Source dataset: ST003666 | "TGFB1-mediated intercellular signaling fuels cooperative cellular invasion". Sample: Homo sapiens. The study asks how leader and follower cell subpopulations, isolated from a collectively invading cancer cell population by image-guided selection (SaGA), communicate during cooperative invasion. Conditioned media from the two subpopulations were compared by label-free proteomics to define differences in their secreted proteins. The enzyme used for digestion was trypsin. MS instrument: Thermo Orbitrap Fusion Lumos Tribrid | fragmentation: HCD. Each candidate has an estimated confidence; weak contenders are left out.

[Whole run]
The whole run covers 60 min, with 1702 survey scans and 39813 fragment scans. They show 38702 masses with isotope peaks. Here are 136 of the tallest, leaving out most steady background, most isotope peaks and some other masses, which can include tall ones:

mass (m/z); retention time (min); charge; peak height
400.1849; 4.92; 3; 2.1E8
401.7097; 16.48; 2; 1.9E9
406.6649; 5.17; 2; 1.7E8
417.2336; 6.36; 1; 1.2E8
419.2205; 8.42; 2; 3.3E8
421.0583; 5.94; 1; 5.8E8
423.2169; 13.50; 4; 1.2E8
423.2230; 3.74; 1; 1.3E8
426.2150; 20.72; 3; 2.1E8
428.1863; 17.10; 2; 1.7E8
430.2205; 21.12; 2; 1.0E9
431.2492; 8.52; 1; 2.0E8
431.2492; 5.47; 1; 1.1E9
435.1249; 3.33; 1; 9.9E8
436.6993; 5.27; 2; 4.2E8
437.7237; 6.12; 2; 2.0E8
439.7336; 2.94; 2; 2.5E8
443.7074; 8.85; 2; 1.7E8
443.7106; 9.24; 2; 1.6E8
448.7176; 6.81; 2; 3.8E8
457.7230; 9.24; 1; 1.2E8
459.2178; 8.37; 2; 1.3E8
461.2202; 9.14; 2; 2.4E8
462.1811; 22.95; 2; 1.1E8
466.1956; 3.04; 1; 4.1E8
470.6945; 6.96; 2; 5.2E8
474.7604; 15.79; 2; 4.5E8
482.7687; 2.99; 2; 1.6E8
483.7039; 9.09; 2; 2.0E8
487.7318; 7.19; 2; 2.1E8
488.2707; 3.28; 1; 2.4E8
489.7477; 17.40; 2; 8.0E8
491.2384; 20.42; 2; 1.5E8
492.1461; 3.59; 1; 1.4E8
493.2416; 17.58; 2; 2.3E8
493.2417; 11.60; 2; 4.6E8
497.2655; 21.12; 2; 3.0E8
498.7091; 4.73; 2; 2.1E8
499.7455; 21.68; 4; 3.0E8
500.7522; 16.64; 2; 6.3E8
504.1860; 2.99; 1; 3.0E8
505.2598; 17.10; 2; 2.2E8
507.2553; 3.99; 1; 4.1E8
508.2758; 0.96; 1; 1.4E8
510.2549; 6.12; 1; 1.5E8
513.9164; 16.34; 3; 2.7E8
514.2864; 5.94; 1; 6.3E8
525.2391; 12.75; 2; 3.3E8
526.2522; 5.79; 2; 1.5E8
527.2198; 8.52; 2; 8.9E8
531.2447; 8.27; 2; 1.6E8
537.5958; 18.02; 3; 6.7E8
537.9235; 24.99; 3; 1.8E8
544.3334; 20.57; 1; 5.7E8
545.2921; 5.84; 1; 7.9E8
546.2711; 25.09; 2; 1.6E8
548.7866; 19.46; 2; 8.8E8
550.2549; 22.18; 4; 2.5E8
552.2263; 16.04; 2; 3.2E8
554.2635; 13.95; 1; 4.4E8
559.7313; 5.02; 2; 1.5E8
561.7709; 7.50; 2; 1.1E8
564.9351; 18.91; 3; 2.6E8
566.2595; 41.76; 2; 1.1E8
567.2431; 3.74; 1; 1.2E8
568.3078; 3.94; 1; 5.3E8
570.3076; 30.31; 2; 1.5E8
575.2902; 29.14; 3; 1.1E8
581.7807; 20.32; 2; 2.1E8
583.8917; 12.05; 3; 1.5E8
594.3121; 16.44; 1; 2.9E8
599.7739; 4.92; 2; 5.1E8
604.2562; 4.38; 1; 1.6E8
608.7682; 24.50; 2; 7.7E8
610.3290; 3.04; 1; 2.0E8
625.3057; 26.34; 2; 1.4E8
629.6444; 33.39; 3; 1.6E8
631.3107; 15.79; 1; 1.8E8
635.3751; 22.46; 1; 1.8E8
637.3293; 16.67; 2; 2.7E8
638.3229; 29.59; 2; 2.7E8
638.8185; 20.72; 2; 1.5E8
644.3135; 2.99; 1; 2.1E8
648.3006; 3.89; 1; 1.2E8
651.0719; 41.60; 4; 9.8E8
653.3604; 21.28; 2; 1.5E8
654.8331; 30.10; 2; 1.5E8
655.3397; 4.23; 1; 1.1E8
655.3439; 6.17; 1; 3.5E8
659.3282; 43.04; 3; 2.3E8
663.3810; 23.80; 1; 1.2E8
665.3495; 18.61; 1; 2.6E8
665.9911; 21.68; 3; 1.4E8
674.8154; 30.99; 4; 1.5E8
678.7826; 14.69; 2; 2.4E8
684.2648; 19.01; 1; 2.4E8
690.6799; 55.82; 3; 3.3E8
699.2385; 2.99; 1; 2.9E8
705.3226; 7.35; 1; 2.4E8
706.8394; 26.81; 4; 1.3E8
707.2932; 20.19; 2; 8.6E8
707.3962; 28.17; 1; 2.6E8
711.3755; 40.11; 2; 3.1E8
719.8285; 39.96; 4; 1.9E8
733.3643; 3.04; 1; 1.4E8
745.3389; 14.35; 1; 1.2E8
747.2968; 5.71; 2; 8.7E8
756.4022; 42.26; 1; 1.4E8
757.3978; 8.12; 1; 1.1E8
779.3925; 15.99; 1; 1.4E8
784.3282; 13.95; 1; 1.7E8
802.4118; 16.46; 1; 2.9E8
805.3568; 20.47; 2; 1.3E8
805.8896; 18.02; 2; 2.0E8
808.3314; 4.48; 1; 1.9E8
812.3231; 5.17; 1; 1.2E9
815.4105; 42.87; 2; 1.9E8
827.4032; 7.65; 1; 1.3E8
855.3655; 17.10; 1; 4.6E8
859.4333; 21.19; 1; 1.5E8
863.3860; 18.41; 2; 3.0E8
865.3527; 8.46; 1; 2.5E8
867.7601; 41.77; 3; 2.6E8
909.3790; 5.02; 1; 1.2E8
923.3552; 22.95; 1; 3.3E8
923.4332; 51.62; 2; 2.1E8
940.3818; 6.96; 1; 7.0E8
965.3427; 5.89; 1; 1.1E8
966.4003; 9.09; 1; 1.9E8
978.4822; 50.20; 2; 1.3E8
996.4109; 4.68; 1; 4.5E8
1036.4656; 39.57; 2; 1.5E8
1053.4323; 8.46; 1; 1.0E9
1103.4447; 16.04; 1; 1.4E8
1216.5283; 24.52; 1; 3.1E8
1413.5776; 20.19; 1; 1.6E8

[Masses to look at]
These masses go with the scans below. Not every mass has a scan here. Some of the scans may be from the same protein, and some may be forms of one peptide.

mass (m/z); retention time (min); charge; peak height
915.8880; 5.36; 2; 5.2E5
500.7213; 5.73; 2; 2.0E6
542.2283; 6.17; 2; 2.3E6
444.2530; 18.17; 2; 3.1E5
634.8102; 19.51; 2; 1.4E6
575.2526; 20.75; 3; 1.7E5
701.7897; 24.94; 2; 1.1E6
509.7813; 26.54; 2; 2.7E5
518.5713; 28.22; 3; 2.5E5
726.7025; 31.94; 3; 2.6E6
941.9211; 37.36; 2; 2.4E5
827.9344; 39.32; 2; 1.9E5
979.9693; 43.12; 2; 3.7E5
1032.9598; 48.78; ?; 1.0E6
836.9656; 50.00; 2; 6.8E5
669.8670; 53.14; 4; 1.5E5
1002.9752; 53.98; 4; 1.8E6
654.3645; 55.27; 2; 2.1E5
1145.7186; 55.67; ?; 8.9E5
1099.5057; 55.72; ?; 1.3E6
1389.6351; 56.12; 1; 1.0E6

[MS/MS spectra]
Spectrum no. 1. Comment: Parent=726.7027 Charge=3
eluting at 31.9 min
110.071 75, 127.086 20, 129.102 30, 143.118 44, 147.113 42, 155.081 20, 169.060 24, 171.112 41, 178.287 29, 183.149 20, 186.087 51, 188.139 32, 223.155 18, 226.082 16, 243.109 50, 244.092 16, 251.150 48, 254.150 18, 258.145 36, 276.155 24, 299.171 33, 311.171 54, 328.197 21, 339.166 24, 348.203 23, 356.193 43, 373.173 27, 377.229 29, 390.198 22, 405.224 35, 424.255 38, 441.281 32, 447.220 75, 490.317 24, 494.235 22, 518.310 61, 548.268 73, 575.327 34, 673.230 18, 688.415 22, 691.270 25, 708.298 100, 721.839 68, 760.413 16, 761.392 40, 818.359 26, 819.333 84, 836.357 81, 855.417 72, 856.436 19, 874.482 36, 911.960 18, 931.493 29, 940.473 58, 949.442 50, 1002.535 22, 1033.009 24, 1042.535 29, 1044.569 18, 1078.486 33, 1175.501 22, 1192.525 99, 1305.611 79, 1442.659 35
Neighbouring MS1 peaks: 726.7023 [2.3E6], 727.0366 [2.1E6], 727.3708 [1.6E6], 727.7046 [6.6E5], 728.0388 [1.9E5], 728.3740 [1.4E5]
First choice: LGQGIGPIHLNEIQC[+57.0215]TGNEK - 0.99
Protein: Lysyl oxidase homolog 2 (LOXL2, Q9Y4K0)
Annotated peaks:
immonium H 110.071
int GP-CO 127.086
y1-H2O 129.102
a2 143.118
y1 147.113
int GP 155.081
b2 171.112
int GQ 186.087
int IH-CO 223.155
int NE-H2O 226.082
int GQG 243.109
int NE 244.092
int IH 251.150
y2-H2O 258.145
y2 276.155
b3 299.171
a4 328.197
b4-NH3 339.166
int PIH 348.203
b4 356.193
y3-NH3 373.173
y3 390.198
int GPIH 405.224
y4 447.220
int HLNE 494.235
y5 548.268
int PIHLN 575.327
y6-NH3 691.270
y6 708.298
y12++ 721.839
y7-NH3 819.333
y7 836.357
y15++ 855.417
y16++ 911.960
y17++ 940.473
y8 949.442
y19++ 1033.009
y9 1078.486
y10-NH3 1175.501
y10 1192.525
y11 1305.611
y12 1442.659

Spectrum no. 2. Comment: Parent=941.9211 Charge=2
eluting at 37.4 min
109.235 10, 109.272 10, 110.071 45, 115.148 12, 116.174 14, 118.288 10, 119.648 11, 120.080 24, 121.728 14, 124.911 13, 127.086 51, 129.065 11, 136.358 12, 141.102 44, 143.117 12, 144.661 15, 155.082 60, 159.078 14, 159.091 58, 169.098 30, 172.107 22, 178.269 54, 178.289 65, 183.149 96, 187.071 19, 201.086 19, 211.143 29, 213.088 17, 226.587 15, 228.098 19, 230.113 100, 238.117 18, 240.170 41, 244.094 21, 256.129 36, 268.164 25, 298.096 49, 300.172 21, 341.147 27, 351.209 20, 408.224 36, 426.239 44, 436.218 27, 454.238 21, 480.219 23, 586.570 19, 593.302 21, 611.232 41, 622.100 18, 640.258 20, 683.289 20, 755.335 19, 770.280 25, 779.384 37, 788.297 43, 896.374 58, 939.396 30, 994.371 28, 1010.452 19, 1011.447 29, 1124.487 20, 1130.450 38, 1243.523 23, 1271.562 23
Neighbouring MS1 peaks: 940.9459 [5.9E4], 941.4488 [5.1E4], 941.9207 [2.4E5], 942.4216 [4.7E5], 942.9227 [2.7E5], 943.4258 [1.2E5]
First choice: GEGPIWLDNLHC[+57.0215]TGNEA - 0.90
Protein: Lysyl oxidase homolog 2 (LOXL2, Q9Y4K0)
Annotated peaks:
immonium H 110.071
a2 159.078
immonium W 159.091
b2 187.071
y2-H2O 201.086
b3 244.094
int GPI 268.164
b4 341.147
b5-H2O 436.218
b5 454.238
int DNLH 480.219
y7-H2O 770.280
y7 788.297
y10 1130.450
y11 1243.523

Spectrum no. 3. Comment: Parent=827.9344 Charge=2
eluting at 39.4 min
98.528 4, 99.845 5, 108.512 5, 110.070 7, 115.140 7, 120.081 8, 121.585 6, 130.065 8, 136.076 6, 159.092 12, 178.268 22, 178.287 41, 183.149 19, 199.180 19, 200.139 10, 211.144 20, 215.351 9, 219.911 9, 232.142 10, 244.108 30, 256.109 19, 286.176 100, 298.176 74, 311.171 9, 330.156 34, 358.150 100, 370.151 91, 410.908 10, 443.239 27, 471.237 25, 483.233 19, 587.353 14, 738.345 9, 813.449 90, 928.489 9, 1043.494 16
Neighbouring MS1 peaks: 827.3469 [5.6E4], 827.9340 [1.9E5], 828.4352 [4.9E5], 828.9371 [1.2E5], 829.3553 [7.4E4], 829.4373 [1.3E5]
First choice: IIGGTGLDDPEILEGR - 0.90
Protein: S-methyl-5'-thioadenosine phosphorylase (MTAP, Q13126)
Annotated peaks:
a2 199.180
y2 232.142
y5 587.353
y7 813.449
y9 1043.494

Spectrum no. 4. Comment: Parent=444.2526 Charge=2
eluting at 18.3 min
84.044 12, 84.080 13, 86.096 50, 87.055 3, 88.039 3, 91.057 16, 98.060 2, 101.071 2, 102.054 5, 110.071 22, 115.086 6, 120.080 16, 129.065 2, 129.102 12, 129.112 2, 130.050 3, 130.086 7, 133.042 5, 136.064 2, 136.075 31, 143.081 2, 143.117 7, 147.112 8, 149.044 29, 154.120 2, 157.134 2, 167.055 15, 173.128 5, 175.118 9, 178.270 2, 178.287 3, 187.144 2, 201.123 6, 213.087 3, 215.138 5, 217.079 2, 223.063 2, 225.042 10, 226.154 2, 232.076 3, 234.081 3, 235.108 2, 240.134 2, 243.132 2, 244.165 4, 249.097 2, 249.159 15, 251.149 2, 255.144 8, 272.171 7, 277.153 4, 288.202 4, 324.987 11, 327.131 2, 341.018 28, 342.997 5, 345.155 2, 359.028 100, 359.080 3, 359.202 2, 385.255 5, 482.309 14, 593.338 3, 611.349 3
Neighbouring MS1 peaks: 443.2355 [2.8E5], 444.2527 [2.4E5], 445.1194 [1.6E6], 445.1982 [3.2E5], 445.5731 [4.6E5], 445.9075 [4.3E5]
First choice: YLEPLPR - 0.85
Protein: Alpha-2-macroglobulin (A2M, Q7SIH1, Bos taurus), a common contaminant
Annotated peaks:
immonium E-H2O 84.044
immonium L/I 86.096
immonium E 102.054
immonium R 129.112
immonium Y 136.075
y1 175.118
a2 249.159
y2-NH3 255.144
y2 272.171
b2 277.153
y3 385.255
y4 482.309
y5-H2O 593.338
y5 611.349

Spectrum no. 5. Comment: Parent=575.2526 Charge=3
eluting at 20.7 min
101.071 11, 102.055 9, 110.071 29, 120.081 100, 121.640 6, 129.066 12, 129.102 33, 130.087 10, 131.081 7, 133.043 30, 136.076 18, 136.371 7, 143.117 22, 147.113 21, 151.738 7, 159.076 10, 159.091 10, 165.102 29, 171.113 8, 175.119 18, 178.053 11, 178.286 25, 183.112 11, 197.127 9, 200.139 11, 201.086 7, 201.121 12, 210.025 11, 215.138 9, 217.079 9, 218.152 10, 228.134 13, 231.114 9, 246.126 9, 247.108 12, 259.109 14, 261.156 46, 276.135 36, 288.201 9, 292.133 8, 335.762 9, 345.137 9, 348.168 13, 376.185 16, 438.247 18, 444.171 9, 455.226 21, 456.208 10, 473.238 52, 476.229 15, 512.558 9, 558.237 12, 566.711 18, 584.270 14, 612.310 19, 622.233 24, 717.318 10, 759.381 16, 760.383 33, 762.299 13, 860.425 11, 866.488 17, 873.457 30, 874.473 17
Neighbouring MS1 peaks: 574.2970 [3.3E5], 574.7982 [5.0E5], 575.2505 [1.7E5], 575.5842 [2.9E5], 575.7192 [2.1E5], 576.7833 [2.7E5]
First choice: no confident match

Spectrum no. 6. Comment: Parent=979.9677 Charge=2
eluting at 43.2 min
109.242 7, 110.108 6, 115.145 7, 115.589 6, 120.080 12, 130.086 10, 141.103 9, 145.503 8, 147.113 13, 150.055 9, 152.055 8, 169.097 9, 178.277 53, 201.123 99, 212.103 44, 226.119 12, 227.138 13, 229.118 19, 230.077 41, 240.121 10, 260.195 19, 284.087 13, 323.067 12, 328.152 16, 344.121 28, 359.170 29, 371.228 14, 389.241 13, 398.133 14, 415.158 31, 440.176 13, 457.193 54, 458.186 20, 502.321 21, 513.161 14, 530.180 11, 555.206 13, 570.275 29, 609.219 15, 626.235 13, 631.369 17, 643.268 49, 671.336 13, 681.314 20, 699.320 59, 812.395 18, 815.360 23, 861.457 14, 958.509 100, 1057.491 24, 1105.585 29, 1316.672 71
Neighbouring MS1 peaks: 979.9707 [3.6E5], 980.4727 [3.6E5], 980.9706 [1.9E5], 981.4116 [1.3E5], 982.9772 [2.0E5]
First choice: DINDNAPNFPTEELEIK - 0.99
Protein: Protocadherin gamma-A3 (PCDHGA3, Q9Y5H0)
Annotated peaks:
immonium F 120.080
y1-NH3 130.086
int AP-CO 141.103
y1 147.113
int AP 169.097
a2 201.123
int PN 212.103
b2 229.118
int ND 230.077
y2 260.195
int PTE 328.152
int NDN 344.121
int PNF 359.170
y3-H2O 371.228
y3 389.241
int NDNA 415.158
b4-H2O 440.176
int PTEE 457.193
b4 458.186
y4 502.321
b5-NH3 555.206
int PTEEL 570.275
b6-NH3 626.235
y5 631.369
b6 643.268
int PTEELE 699.320
y7 861.457
y8 958.509
y9 1105.585
y11 1316.672

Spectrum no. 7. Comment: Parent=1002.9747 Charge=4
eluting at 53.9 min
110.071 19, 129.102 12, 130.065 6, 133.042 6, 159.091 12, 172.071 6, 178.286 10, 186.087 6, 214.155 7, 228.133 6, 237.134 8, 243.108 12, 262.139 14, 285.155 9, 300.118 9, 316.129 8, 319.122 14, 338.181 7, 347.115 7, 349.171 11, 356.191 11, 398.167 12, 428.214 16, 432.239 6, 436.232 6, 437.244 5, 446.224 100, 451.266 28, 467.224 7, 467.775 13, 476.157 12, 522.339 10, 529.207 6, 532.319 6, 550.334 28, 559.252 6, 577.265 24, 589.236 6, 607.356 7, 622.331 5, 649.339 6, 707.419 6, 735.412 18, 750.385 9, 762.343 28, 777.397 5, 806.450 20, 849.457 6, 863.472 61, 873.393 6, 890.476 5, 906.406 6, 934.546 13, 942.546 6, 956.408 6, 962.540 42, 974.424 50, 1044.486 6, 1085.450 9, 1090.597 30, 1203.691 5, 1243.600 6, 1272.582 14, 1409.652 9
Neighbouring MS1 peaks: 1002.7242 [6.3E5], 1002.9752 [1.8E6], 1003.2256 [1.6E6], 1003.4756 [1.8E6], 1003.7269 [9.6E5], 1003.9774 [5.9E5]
First choice: QLESSQARKAMEEFFSDSGELVQIMM[+15.9949]ATANENLSAK with an M+2 precursor - 0.15 / QLESSQARKAMEEFFSDSGELVQIM[+15.9949]MATANENLSAK with an M+2 precursor - 0.10 / QLESSQARKAM[+15.9949]EEFFSDSGELVQIMMATANENLSAK with an M+2 precursor - 0.10
The peaks do not settle the modification site.
Protein: E3 ubiquitin-protein ligase UBR4 (UBR4, Q5T4S7), if the peptide is right
Annotated peaks for the first candidate:
y1-H2O 129.102
a2 214.155
y5 532.319
y13 1409.652

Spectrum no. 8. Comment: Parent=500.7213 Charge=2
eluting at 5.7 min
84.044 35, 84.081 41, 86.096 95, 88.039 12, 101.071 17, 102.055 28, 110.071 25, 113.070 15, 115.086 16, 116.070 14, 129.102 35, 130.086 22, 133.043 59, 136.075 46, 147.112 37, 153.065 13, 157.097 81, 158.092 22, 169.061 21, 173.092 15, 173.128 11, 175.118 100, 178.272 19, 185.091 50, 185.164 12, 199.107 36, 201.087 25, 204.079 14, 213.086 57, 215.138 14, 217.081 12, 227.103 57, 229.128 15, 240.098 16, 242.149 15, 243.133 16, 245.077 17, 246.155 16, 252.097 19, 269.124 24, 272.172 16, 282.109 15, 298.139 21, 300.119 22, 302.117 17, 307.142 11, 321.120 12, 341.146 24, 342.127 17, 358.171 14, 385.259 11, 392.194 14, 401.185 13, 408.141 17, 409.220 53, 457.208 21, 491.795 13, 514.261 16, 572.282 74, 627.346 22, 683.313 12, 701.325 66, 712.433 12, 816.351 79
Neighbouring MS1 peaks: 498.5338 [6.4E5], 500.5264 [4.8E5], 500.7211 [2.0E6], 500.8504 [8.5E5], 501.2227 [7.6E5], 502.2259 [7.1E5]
First choice: SPDEYYAR - 0.99
Protein: Multifunctional procollagen lysine hydroxylase and glycosyltransferase LH3 (PLOD3, O60568)
Annotated peaks:
immonium E-H2O 84.044
immonium D 88.039
immonium E 102.055
immonium Y 136.075
a2 157.097
y1-NH3 158.092
y1 175.118
b2 185.091
y2-NH3 229.128
y2 246.155
b3-H2O 282.109
b3 300.119
int PDE 342.127
y3-NH3 392.194
int DEY 408.141
y3 409.220
y7++ 457.208
y4 572.282
y5-H2O 683.313
y5 701.325
y6 816.351

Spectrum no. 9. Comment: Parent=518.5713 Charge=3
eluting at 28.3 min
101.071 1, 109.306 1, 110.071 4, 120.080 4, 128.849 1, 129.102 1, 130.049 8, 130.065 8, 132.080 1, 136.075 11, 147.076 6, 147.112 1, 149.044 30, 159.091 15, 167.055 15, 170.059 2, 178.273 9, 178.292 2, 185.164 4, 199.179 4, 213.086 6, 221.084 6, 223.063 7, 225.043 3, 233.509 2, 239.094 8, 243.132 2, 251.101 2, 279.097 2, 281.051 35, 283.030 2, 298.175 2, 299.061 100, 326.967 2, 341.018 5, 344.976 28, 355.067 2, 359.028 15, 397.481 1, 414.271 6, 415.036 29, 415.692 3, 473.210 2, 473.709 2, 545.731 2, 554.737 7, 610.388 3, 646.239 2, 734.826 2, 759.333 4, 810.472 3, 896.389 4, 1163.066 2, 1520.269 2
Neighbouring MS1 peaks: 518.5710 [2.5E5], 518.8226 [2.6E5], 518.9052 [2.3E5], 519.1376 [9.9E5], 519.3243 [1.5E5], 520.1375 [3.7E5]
First choice: YDTEHLHPDLWQ - 0.85
Protein: Multifunctional procollagen lysine hydroxylase and glycosyltransferase LH3 (PLOD3, O60568)
Annotated peaks:
immonium Q 101.071
immonium H 110.071
y1-NH3 130.049
immonium Y 136.075
y1 147.076
immonium W 159.091
a2 251.101
b2 279.097
b9-H2O++ 545.731
b9++ 554.737
b5 646.239
b6 759.333
b7 896.389

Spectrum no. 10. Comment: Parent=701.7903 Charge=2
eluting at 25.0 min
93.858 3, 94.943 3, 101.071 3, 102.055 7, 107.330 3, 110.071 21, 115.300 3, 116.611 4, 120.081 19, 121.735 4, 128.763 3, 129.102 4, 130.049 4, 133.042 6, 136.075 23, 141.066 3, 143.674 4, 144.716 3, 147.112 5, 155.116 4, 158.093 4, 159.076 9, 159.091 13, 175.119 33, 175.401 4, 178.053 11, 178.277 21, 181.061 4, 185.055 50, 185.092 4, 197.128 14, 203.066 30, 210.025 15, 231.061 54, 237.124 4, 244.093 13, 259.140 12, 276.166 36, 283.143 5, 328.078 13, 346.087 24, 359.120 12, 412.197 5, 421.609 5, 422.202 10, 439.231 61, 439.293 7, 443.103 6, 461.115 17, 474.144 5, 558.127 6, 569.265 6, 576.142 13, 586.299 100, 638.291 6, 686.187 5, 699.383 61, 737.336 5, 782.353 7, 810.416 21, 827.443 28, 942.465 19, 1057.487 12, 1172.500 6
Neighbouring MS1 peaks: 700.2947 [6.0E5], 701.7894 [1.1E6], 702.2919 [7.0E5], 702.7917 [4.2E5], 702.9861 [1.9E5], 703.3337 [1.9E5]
First choice: DDDDDQLFYTR - 0.99
Protein: Multifunctional procollagen lysine hydroxylase and glycosyltransferase LH3 (PLOD3, O60568)
Annotated peaks:
immonium Q 101.071
immonium F 120.081
immonium Y 136.075
y1-NH3 158.093
y1 175.119
a2 203.066
b2 231.061
int DQ 244.093
y2-NH3 259.140
y2 276.166
b3-H2O 328.078
b3 346.087
int DDQ 359.120
y3-NH3 422.202
y3 439.231
b4-H2O 443.103
b4 461.115
int DDDQ 474.144
b5-H2O 558.127
y4-NH3 569.265
b5 576.142
y4 586.299
b6-H2O 686.187
y5 699.383
y6-NH3 810.416
y6 827.443
y7 942.465
y8 1057.487

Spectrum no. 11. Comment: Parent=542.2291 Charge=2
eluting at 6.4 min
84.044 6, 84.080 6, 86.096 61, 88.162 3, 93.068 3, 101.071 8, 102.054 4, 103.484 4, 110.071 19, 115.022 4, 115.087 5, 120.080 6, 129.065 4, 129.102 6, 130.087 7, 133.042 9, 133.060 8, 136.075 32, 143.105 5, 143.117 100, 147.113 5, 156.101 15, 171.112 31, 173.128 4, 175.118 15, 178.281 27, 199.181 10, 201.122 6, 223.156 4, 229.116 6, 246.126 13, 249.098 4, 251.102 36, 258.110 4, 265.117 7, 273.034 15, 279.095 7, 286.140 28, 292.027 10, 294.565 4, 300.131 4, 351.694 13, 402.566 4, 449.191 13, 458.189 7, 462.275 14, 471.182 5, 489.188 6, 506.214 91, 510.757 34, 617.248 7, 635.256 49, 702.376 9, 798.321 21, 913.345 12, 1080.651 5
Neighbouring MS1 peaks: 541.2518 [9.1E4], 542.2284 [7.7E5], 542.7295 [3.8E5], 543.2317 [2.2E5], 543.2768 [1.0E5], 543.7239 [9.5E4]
First choice: GLDYEGGGC[+57.0215]R - 0.99
Protein: Multifunctional procollagen lysine hydroxylase and glycosyltransferase LH3 (PLOD3, O60568)
Annotated peaks:
immonium E-H2O 84.044
immonium L/I 86.096
immonium E 102.054
immonium C(cam) 133.042
immonium Y 136.075
a2 143.117
b2 171.112
y1 175.118
int LD-CO 201.122
int LD 229.116
int DY-CO 251.102
int DY 279.095
b3 286.140
y4 449.191
y5-NH3 489.188
y5 506.214
b6-H2O 617.248
y7 798.321
y8 913.345

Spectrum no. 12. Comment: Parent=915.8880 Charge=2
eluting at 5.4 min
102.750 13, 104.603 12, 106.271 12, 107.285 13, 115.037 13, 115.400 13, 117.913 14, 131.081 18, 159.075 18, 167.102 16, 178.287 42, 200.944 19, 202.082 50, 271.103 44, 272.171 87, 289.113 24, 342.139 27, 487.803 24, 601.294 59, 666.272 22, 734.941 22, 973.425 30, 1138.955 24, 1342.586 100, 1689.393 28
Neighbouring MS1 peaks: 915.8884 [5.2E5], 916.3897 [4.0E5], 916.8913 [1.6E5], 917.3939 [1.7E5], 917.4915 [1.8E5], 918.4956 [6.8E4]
First choice: SNSAEPNSAEQDEAEPR - 0.90
Protein: Olfactomedin-like protein 2A (OLFML2A, Q68BL7)
Annotated peaks:
int SA-CO 131.081
int SA 159.075
b2 202.082
b3-H2O 271.103
y2 272.171
b3 289.113
b4-H2O 342.139
y5 601.294
y8 973.425
y12 1342.586

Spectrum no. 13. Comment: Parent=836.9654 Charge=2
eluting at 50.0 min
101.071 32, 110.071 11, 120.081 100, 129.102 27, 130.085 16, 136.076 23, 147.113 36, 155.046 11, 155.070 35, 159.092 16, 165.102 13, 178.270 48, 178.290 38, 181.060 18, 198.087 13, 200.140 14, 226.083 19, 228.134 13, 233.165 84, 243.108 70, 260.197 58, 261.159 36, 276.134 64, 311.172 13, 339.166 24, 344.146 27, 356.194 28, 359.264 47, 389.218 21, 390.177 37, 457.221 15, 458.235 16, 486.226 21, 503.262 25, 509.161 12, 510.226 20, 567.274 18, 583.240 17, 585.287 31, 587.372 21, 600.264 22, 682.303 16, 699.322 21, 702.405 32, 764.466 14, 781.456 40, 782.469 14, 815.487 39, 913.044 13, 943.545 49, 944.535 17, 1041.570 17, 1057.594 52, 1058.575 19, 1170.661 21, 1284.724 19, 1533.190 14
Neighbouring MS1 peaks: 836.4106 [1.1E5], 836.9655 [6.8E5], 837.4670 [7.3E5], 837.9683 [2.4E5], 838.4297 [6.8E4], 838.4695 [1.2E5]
First choice: IFQNLNGALDEVVLK - 0.99
Protein: Multifunctional procollagen lysine hydroxylase and glycosyltransferase LH3 (PLOD3, O60568)
Annotated peaks:
immonium Q 101.071
immonium F 120.081
y1-H2O 129.102
y1-NH3 130.085
y1 147.113
int NL-CO 200.140
int NL 228.134
a2 233.165
int QN 243.108
y2 260.197
b2 261.159
int FQ 276.134
int DEV 344.146
int QNL 356.194
y3 359.264
b3 389.218
int FQN 390.177
b4 503.262
y5 587.372
y6 702.405
y7 815.487
y9 943.545
y10 1057.594
y11 1170.661
y12 1284.724

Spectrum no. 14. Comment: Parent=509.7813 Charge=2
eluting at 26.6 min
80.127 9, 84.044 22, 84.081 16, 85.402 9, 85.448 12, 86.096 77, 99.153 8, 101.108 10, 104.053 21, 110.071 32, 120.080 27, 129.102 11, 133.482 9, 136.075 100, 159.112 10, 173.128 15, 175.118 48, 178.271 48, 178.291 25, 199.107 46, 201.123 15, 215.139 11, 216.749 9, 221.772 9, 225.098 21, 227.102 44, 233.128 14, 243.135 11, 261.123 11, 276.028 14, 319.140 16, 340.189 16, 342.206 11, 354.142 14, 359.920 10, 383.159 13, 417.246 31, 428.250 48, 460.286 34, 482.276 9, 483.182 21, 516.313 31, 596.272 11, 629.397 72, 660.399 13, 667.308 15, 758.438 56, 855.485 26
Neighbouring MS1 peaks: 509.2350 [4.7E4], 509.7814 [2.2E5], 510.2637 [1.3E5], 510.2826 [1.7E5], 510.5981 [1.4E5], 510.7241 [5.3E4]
First choice: YPELVLER - 0.99
Protein: Protocadherin gamma-A3 (PCDHGA3, Q9Y5H0) (or a close relative)
Annotated peaks:
immonium E-H2O 84.044
immonium L/I 86.096
immonium Y 136.075
y1 175.118
int PE-CO 199.107
int EL-CO 215.139
int PE 227.102
a2 233.128
int EL 243.135
b2 261.123
int PEL 340.189
y3 417.246
y7++ 428.250
y4 516.313
y5 629.397
y6 758.438
y7 855.485

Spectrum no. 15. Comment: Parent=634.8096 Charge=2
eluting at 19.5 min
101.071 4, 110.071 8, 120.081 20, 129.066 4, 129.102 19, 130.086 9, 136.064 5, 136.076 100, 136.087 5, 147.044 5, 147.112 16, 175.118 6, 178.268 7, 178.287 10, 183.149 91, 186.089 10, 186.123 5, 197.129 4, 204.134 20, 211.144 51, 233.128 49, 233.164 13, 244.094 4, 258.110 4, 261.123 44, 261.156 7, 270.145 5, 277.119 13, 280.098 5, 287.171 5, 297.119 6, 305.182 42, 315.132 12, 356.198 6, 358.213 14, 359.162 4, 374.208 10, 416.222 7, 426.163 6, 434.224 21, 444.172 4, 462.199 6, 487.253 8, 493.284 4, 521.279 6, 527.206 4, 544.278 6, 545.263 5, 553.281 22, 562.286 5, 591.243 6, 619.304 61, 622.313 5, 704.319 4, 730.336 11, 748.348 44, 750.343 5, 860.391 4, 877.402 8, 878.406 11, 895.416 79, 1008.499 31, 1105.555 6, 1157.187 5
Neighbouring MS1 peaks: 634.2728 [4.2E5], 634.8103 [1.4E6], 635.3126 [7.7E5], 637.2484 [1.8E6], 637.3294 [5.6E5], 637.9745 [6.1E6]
First choice: YPLFEGQETGK - 0.99
Protein: Glycine--tRNA ligase (GARS1, P41250)
Annotated peaks:
immonium Q 101.071
immonium F 120.081
y1-H2O 129.102
y1-NH3 130.086
immonium Y 136.076
y1 147.112
int PL-CO 183.149
int GQ 186.089
y2-H2O 186.123
y2 204.134
int PL 211.144
a2 233.128
int QE 258.110
b2 261.123
int FE 277.119
y3-H2O 287.171
int EGQ-H2O 297.119
y3 305.182
int EGQ 315.132
b3-H2O 356.198
int PLF 358.213
b3 374.208
y4 434.224
int EGQE 444.172
int FEGQ 462.199
int PLFE 487.253
a4 493.284
b4 521.279
y5-H2O 544.278
y10++ 553.281
y5 562.286
y6 619.304
y7-H2O 730.336
y7 748.348
y8-H2O 877.402
y8 895.416
y9 1008.499
y10 1105.555

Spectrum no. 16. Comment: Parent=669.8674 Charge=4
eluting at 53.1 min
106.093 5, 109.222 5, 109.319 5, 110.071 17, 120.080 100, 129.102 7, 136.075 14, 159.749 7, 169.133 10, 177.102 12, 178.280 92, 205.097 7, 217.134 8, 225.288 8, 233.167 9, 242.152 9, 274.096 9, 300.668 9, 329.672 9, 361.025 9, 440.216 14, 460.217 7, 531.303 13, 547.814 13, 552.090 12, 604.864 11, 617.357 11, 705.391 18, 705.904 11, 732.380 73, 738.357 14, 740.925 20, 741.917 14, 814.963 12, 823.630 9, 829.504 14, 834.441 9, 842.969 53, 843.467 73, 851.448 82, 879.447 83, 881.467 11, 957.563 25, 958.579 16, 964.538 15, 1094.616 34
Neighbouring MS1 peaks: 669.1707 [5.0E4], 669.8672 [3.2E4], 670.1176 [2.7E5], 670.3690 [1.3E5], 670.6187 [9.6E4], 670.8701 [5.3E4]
First choice: RFLNSGGFIGFATTIHQIVRQWK - 0.90
Protein: Multifunctional procollagen lysine hydroxylase and glycosyltransferase LH3 (PLOD3, O60568)
Annotated peaks:
immonium H 110.071
immonium F 120.080
y1-H2O 129.102
int GF-CO 177.102
int GF 205.097
int QI 242.152
b5-H2O++ 300.668
b6-NH3++ 329.672
b4 531.303
y8++ 547.814
y4 617.357
b7 732.380
y12++ 740.925
y6 829.504
y14++ 842.969
y14++ M+1 843.467
b16-H2O++ 851.448
b8 879.447
y7 957.563
y16-NH3++ 964.538
y8 1094.616

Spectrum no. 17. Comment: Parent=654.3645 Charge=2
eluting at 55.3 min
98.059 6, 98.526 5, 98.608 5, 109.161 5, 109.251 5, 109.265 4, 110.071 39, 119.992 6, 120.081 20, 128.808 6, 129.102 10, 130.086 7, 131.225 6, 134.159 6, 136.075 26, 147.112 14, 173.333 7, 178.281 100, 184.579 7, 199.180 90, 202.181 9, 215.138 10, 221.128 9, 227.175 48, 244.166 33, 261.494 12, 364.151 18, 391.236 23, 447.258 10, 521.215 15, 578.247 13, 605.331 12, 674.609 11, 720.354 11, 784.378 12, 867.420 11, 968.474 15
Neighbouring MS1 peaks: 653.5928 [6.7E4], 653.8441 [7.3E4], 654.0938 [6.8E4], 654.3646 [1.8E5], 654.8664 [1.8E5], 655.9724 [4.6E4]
First choice: LIITFDVDFPK - 0.99
Protein: DnaJ homolog subfamily B member 11 (DNAJB11, Q9UBS4)
Annotated peaks:
immonium F 120.081
y1-H2O 129.102
y1-NH3 130.086
y1 147.112
a2 199.180
int IT 215.138
b2 227.175
y2 244.166
int TFD 364.151
y3 391.236
y5 605.331
y6 720.354
y7 867.420
y8 968.474

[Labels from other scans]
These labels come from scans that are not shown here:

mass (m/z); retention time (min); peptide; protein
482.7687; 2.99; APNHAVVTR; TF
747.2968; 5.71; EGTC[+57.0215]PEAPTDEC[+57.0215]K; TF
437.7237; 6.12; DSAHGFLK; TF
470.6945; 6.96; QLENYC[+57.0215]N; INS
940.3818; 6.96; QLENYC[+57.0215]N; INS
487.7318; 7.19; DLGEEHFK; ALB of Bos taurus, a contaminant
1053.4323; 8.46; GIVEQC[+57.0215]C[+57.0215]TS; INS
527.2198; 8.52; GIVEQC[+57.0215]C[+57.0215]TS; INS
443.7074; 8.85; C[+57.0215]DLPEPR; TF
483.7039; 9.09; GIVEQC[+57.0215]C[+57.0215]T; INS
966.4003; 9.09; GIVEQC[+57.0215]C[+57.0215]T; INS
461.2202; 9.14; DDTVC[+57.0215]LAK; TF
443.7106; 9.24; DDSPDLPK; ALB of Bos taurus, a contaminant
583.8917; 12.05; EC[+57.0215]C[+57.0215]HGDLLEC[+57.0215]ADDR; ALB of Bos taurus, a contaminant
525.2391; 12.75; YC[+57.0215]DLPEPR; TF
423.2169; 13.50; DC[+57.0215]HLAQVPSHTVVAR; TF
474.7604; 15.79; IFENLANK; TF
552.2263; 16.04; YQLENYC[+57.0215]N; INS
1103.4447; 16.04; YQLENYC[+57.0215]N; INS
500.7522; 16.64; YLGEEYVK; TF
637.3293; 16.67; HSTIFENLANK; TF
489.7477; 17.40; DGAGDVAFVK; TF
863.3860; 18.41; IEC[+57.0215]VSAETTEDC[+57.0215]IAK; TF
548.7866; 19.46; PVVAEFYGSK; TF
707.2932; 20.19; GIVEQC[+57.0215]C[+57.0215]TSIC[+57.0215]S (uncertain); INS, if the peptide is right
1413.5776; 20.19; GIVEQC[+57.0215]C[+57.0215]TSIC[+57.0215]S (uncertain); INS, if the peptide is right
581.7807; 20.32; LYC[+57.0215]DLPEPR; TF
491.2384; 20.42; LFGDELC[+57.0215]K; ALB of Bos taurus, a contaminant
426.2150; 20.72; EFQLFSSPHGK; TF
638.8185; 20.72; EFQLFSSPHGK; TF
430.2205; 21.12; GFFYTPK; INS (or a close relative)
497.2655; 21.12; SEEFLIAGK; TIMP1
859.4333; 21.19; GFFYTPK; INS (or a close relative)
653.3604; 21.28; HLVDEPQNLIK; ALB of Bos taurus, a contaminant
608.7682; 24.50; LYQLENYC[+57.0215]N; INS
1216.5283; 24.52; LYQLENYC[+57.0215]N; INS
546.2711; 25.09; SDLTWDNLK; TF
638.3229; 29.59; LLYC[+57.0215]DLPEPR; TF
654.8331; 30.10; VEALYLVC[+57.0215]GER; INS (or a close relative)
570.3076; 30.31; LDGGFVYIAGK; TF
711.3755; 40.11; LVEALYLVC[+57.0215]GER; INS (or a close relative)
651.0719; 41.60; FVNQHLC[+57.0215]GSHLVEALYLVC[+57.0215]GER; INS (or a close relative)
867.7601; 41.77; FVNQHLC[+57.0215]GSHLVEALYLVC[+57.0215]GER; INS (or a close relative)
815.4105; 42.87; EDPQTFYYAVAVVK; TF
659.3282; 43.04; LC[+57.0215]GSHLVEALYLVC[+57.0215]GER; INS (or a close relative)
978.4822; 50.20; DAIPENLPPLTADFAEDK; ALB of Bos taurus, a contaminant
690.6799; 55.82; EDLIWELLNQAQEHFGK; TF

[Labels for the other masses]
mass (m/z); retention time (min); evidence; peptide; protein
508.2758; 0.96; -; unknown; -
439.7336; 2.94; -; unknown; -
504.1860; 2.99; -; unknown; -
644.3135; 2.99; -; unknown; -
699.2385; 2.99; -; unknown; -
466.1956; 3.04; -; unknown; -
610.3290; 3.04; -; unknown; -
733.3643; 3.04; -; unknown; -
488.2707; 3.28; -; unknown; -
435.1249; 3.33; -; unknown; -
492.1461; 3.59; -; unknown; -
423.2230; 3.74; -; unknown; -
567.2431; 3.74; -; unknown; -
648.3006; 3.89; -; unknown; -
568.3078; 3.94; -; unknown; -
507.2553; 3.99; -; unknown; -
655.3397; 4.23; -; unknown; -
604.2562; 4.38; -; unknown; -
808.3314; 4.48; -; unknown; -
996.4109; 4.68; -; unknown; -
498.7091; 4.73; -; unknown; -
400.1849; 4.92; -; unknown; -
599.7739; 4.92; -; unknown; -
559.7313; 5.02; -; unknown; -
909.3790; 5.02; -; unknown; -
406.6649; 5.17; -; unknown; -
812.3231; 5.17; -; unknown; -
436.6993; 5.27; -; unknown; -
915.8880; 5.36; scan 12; SNSAEPNSAEQDEAEPR; OLFML2A
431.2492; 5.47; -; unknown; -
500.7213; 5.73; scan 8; SPDEYYAR; PLOD3
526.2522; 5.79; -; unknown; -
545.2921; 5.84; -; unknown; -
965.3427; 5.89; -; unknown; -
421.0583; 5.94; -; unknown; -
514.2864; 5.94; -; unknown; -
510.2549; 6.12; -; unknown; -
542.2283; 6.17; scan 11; GLDYEGGGC[+57.0215]R; PLOD3
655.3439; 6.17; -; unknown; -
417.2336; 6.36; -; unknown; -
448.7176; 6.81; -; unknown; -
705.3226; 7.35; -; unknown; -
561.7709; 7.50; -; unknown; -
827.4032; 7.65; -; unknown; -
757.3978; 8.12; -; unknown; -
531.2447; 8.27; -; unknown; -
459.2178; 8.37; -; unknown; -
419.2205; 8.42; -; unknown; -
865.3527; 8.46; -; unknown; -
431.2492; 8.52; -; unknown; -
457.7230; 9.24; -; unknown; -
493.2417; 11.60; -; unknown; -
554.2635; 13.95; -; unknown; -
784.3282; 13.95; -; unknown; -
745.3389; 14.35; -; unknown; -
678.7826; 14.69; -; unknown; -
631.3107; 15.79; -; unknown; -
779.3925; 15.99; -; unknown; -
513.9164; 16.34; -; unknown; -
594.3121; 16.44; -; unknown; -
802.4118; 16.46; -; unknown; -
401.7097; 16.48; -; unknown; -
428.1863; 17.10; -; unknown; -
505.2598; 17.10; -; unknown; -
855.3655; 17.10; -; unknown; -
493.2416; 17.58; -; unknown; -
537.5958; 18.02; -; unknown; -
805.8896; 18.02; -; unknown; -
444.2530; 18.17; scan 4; YLEPLPR; A2M of Bos taurus, a contaminant
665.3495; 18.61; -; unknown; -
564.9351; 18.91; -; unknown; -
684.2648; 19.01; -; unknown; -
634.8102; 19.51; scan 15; YPLFEGQETGK; GARS1
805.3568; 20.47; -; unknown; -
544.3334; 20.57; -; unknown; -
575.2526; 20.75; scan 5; unknown; -
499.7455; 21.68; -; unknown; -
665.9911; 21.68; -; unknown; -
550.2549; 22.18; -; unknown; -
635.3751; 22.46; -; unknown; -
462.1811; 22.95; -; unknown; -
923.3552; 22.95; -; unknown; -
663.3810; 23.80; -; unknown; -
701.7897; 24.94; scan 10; DDDDDQLFYTR; PLOD3
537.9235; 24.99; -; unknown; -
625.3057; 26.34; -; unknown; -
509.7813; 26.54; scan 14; YPELVLER; PCDHGA3 (or a close relative)
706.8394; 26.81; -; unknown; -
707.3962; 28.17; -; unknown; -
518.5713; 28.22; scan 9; YDTEHLHPDLWQ; PLOD3
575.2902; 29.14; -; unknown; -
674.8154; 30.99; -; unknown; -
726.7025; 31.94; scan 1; LGQGIGPIHLNEIQC[+57.0215]TGNEK; LOXL2
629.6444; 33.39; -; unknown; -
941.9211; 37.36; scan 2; GEGPIWLDNLHC[+57.0215]TGNEA; LOXL2
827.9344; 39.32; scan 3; IIGGTGLDDPEILEGR; MTAP
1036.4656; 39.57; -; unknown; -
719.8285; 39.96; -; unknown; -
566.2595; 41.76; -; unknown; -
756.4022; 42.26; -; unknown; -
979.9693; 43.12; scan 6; DINDNAPNFPTEELEIK; PCDHGA3
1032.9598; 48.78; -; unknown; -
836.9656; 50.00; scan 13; IFQNLNGALDEVVLK; PLOD3
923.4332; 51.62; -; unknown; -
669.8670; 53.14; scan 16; RFLNSGGFIGFATTIHQIVRQWK; PLOD3
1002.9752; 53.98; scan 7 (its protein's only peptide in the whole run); QLESSQARKAMEEFFSDSGELVQIMM[+15.9949]ATANENLSAK with an M+2 precursor (only a guess); UBR4, if the peptide is right (rests on one peptide)
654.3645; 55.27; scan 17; LIITFDVDFPK; DNAJB11
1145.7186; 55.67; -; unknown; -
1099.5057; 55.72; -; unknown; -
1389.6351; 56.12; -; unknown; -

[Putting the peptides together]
- Scans 1 and 2: 2 peptides of Lysyl oxidase homolog 2 (LOXL2, Q9Y4K0). These scans cover residues 117-133 and 381-400 of its 774 residues.
- Scans 6 and 14: 2 peptides of Protocadherin gamma-A3 (PCDHGA3, Q9Y5H0). These scans cover residues 125-141 and 191-198 of its 932 residues. 1 of the peptides could also come from a close relative.
- Scans 8, 9, 10, 11, 13 and 16: 6 peptides of Multifunctional procollagen lysine hydroxylase and glycosyltransferase LH3 (PLOD3, O60568). These scans cover residues 162-184, 187-197, 218-232, 433-440, 521-532 and 683-692 of its 738 residues.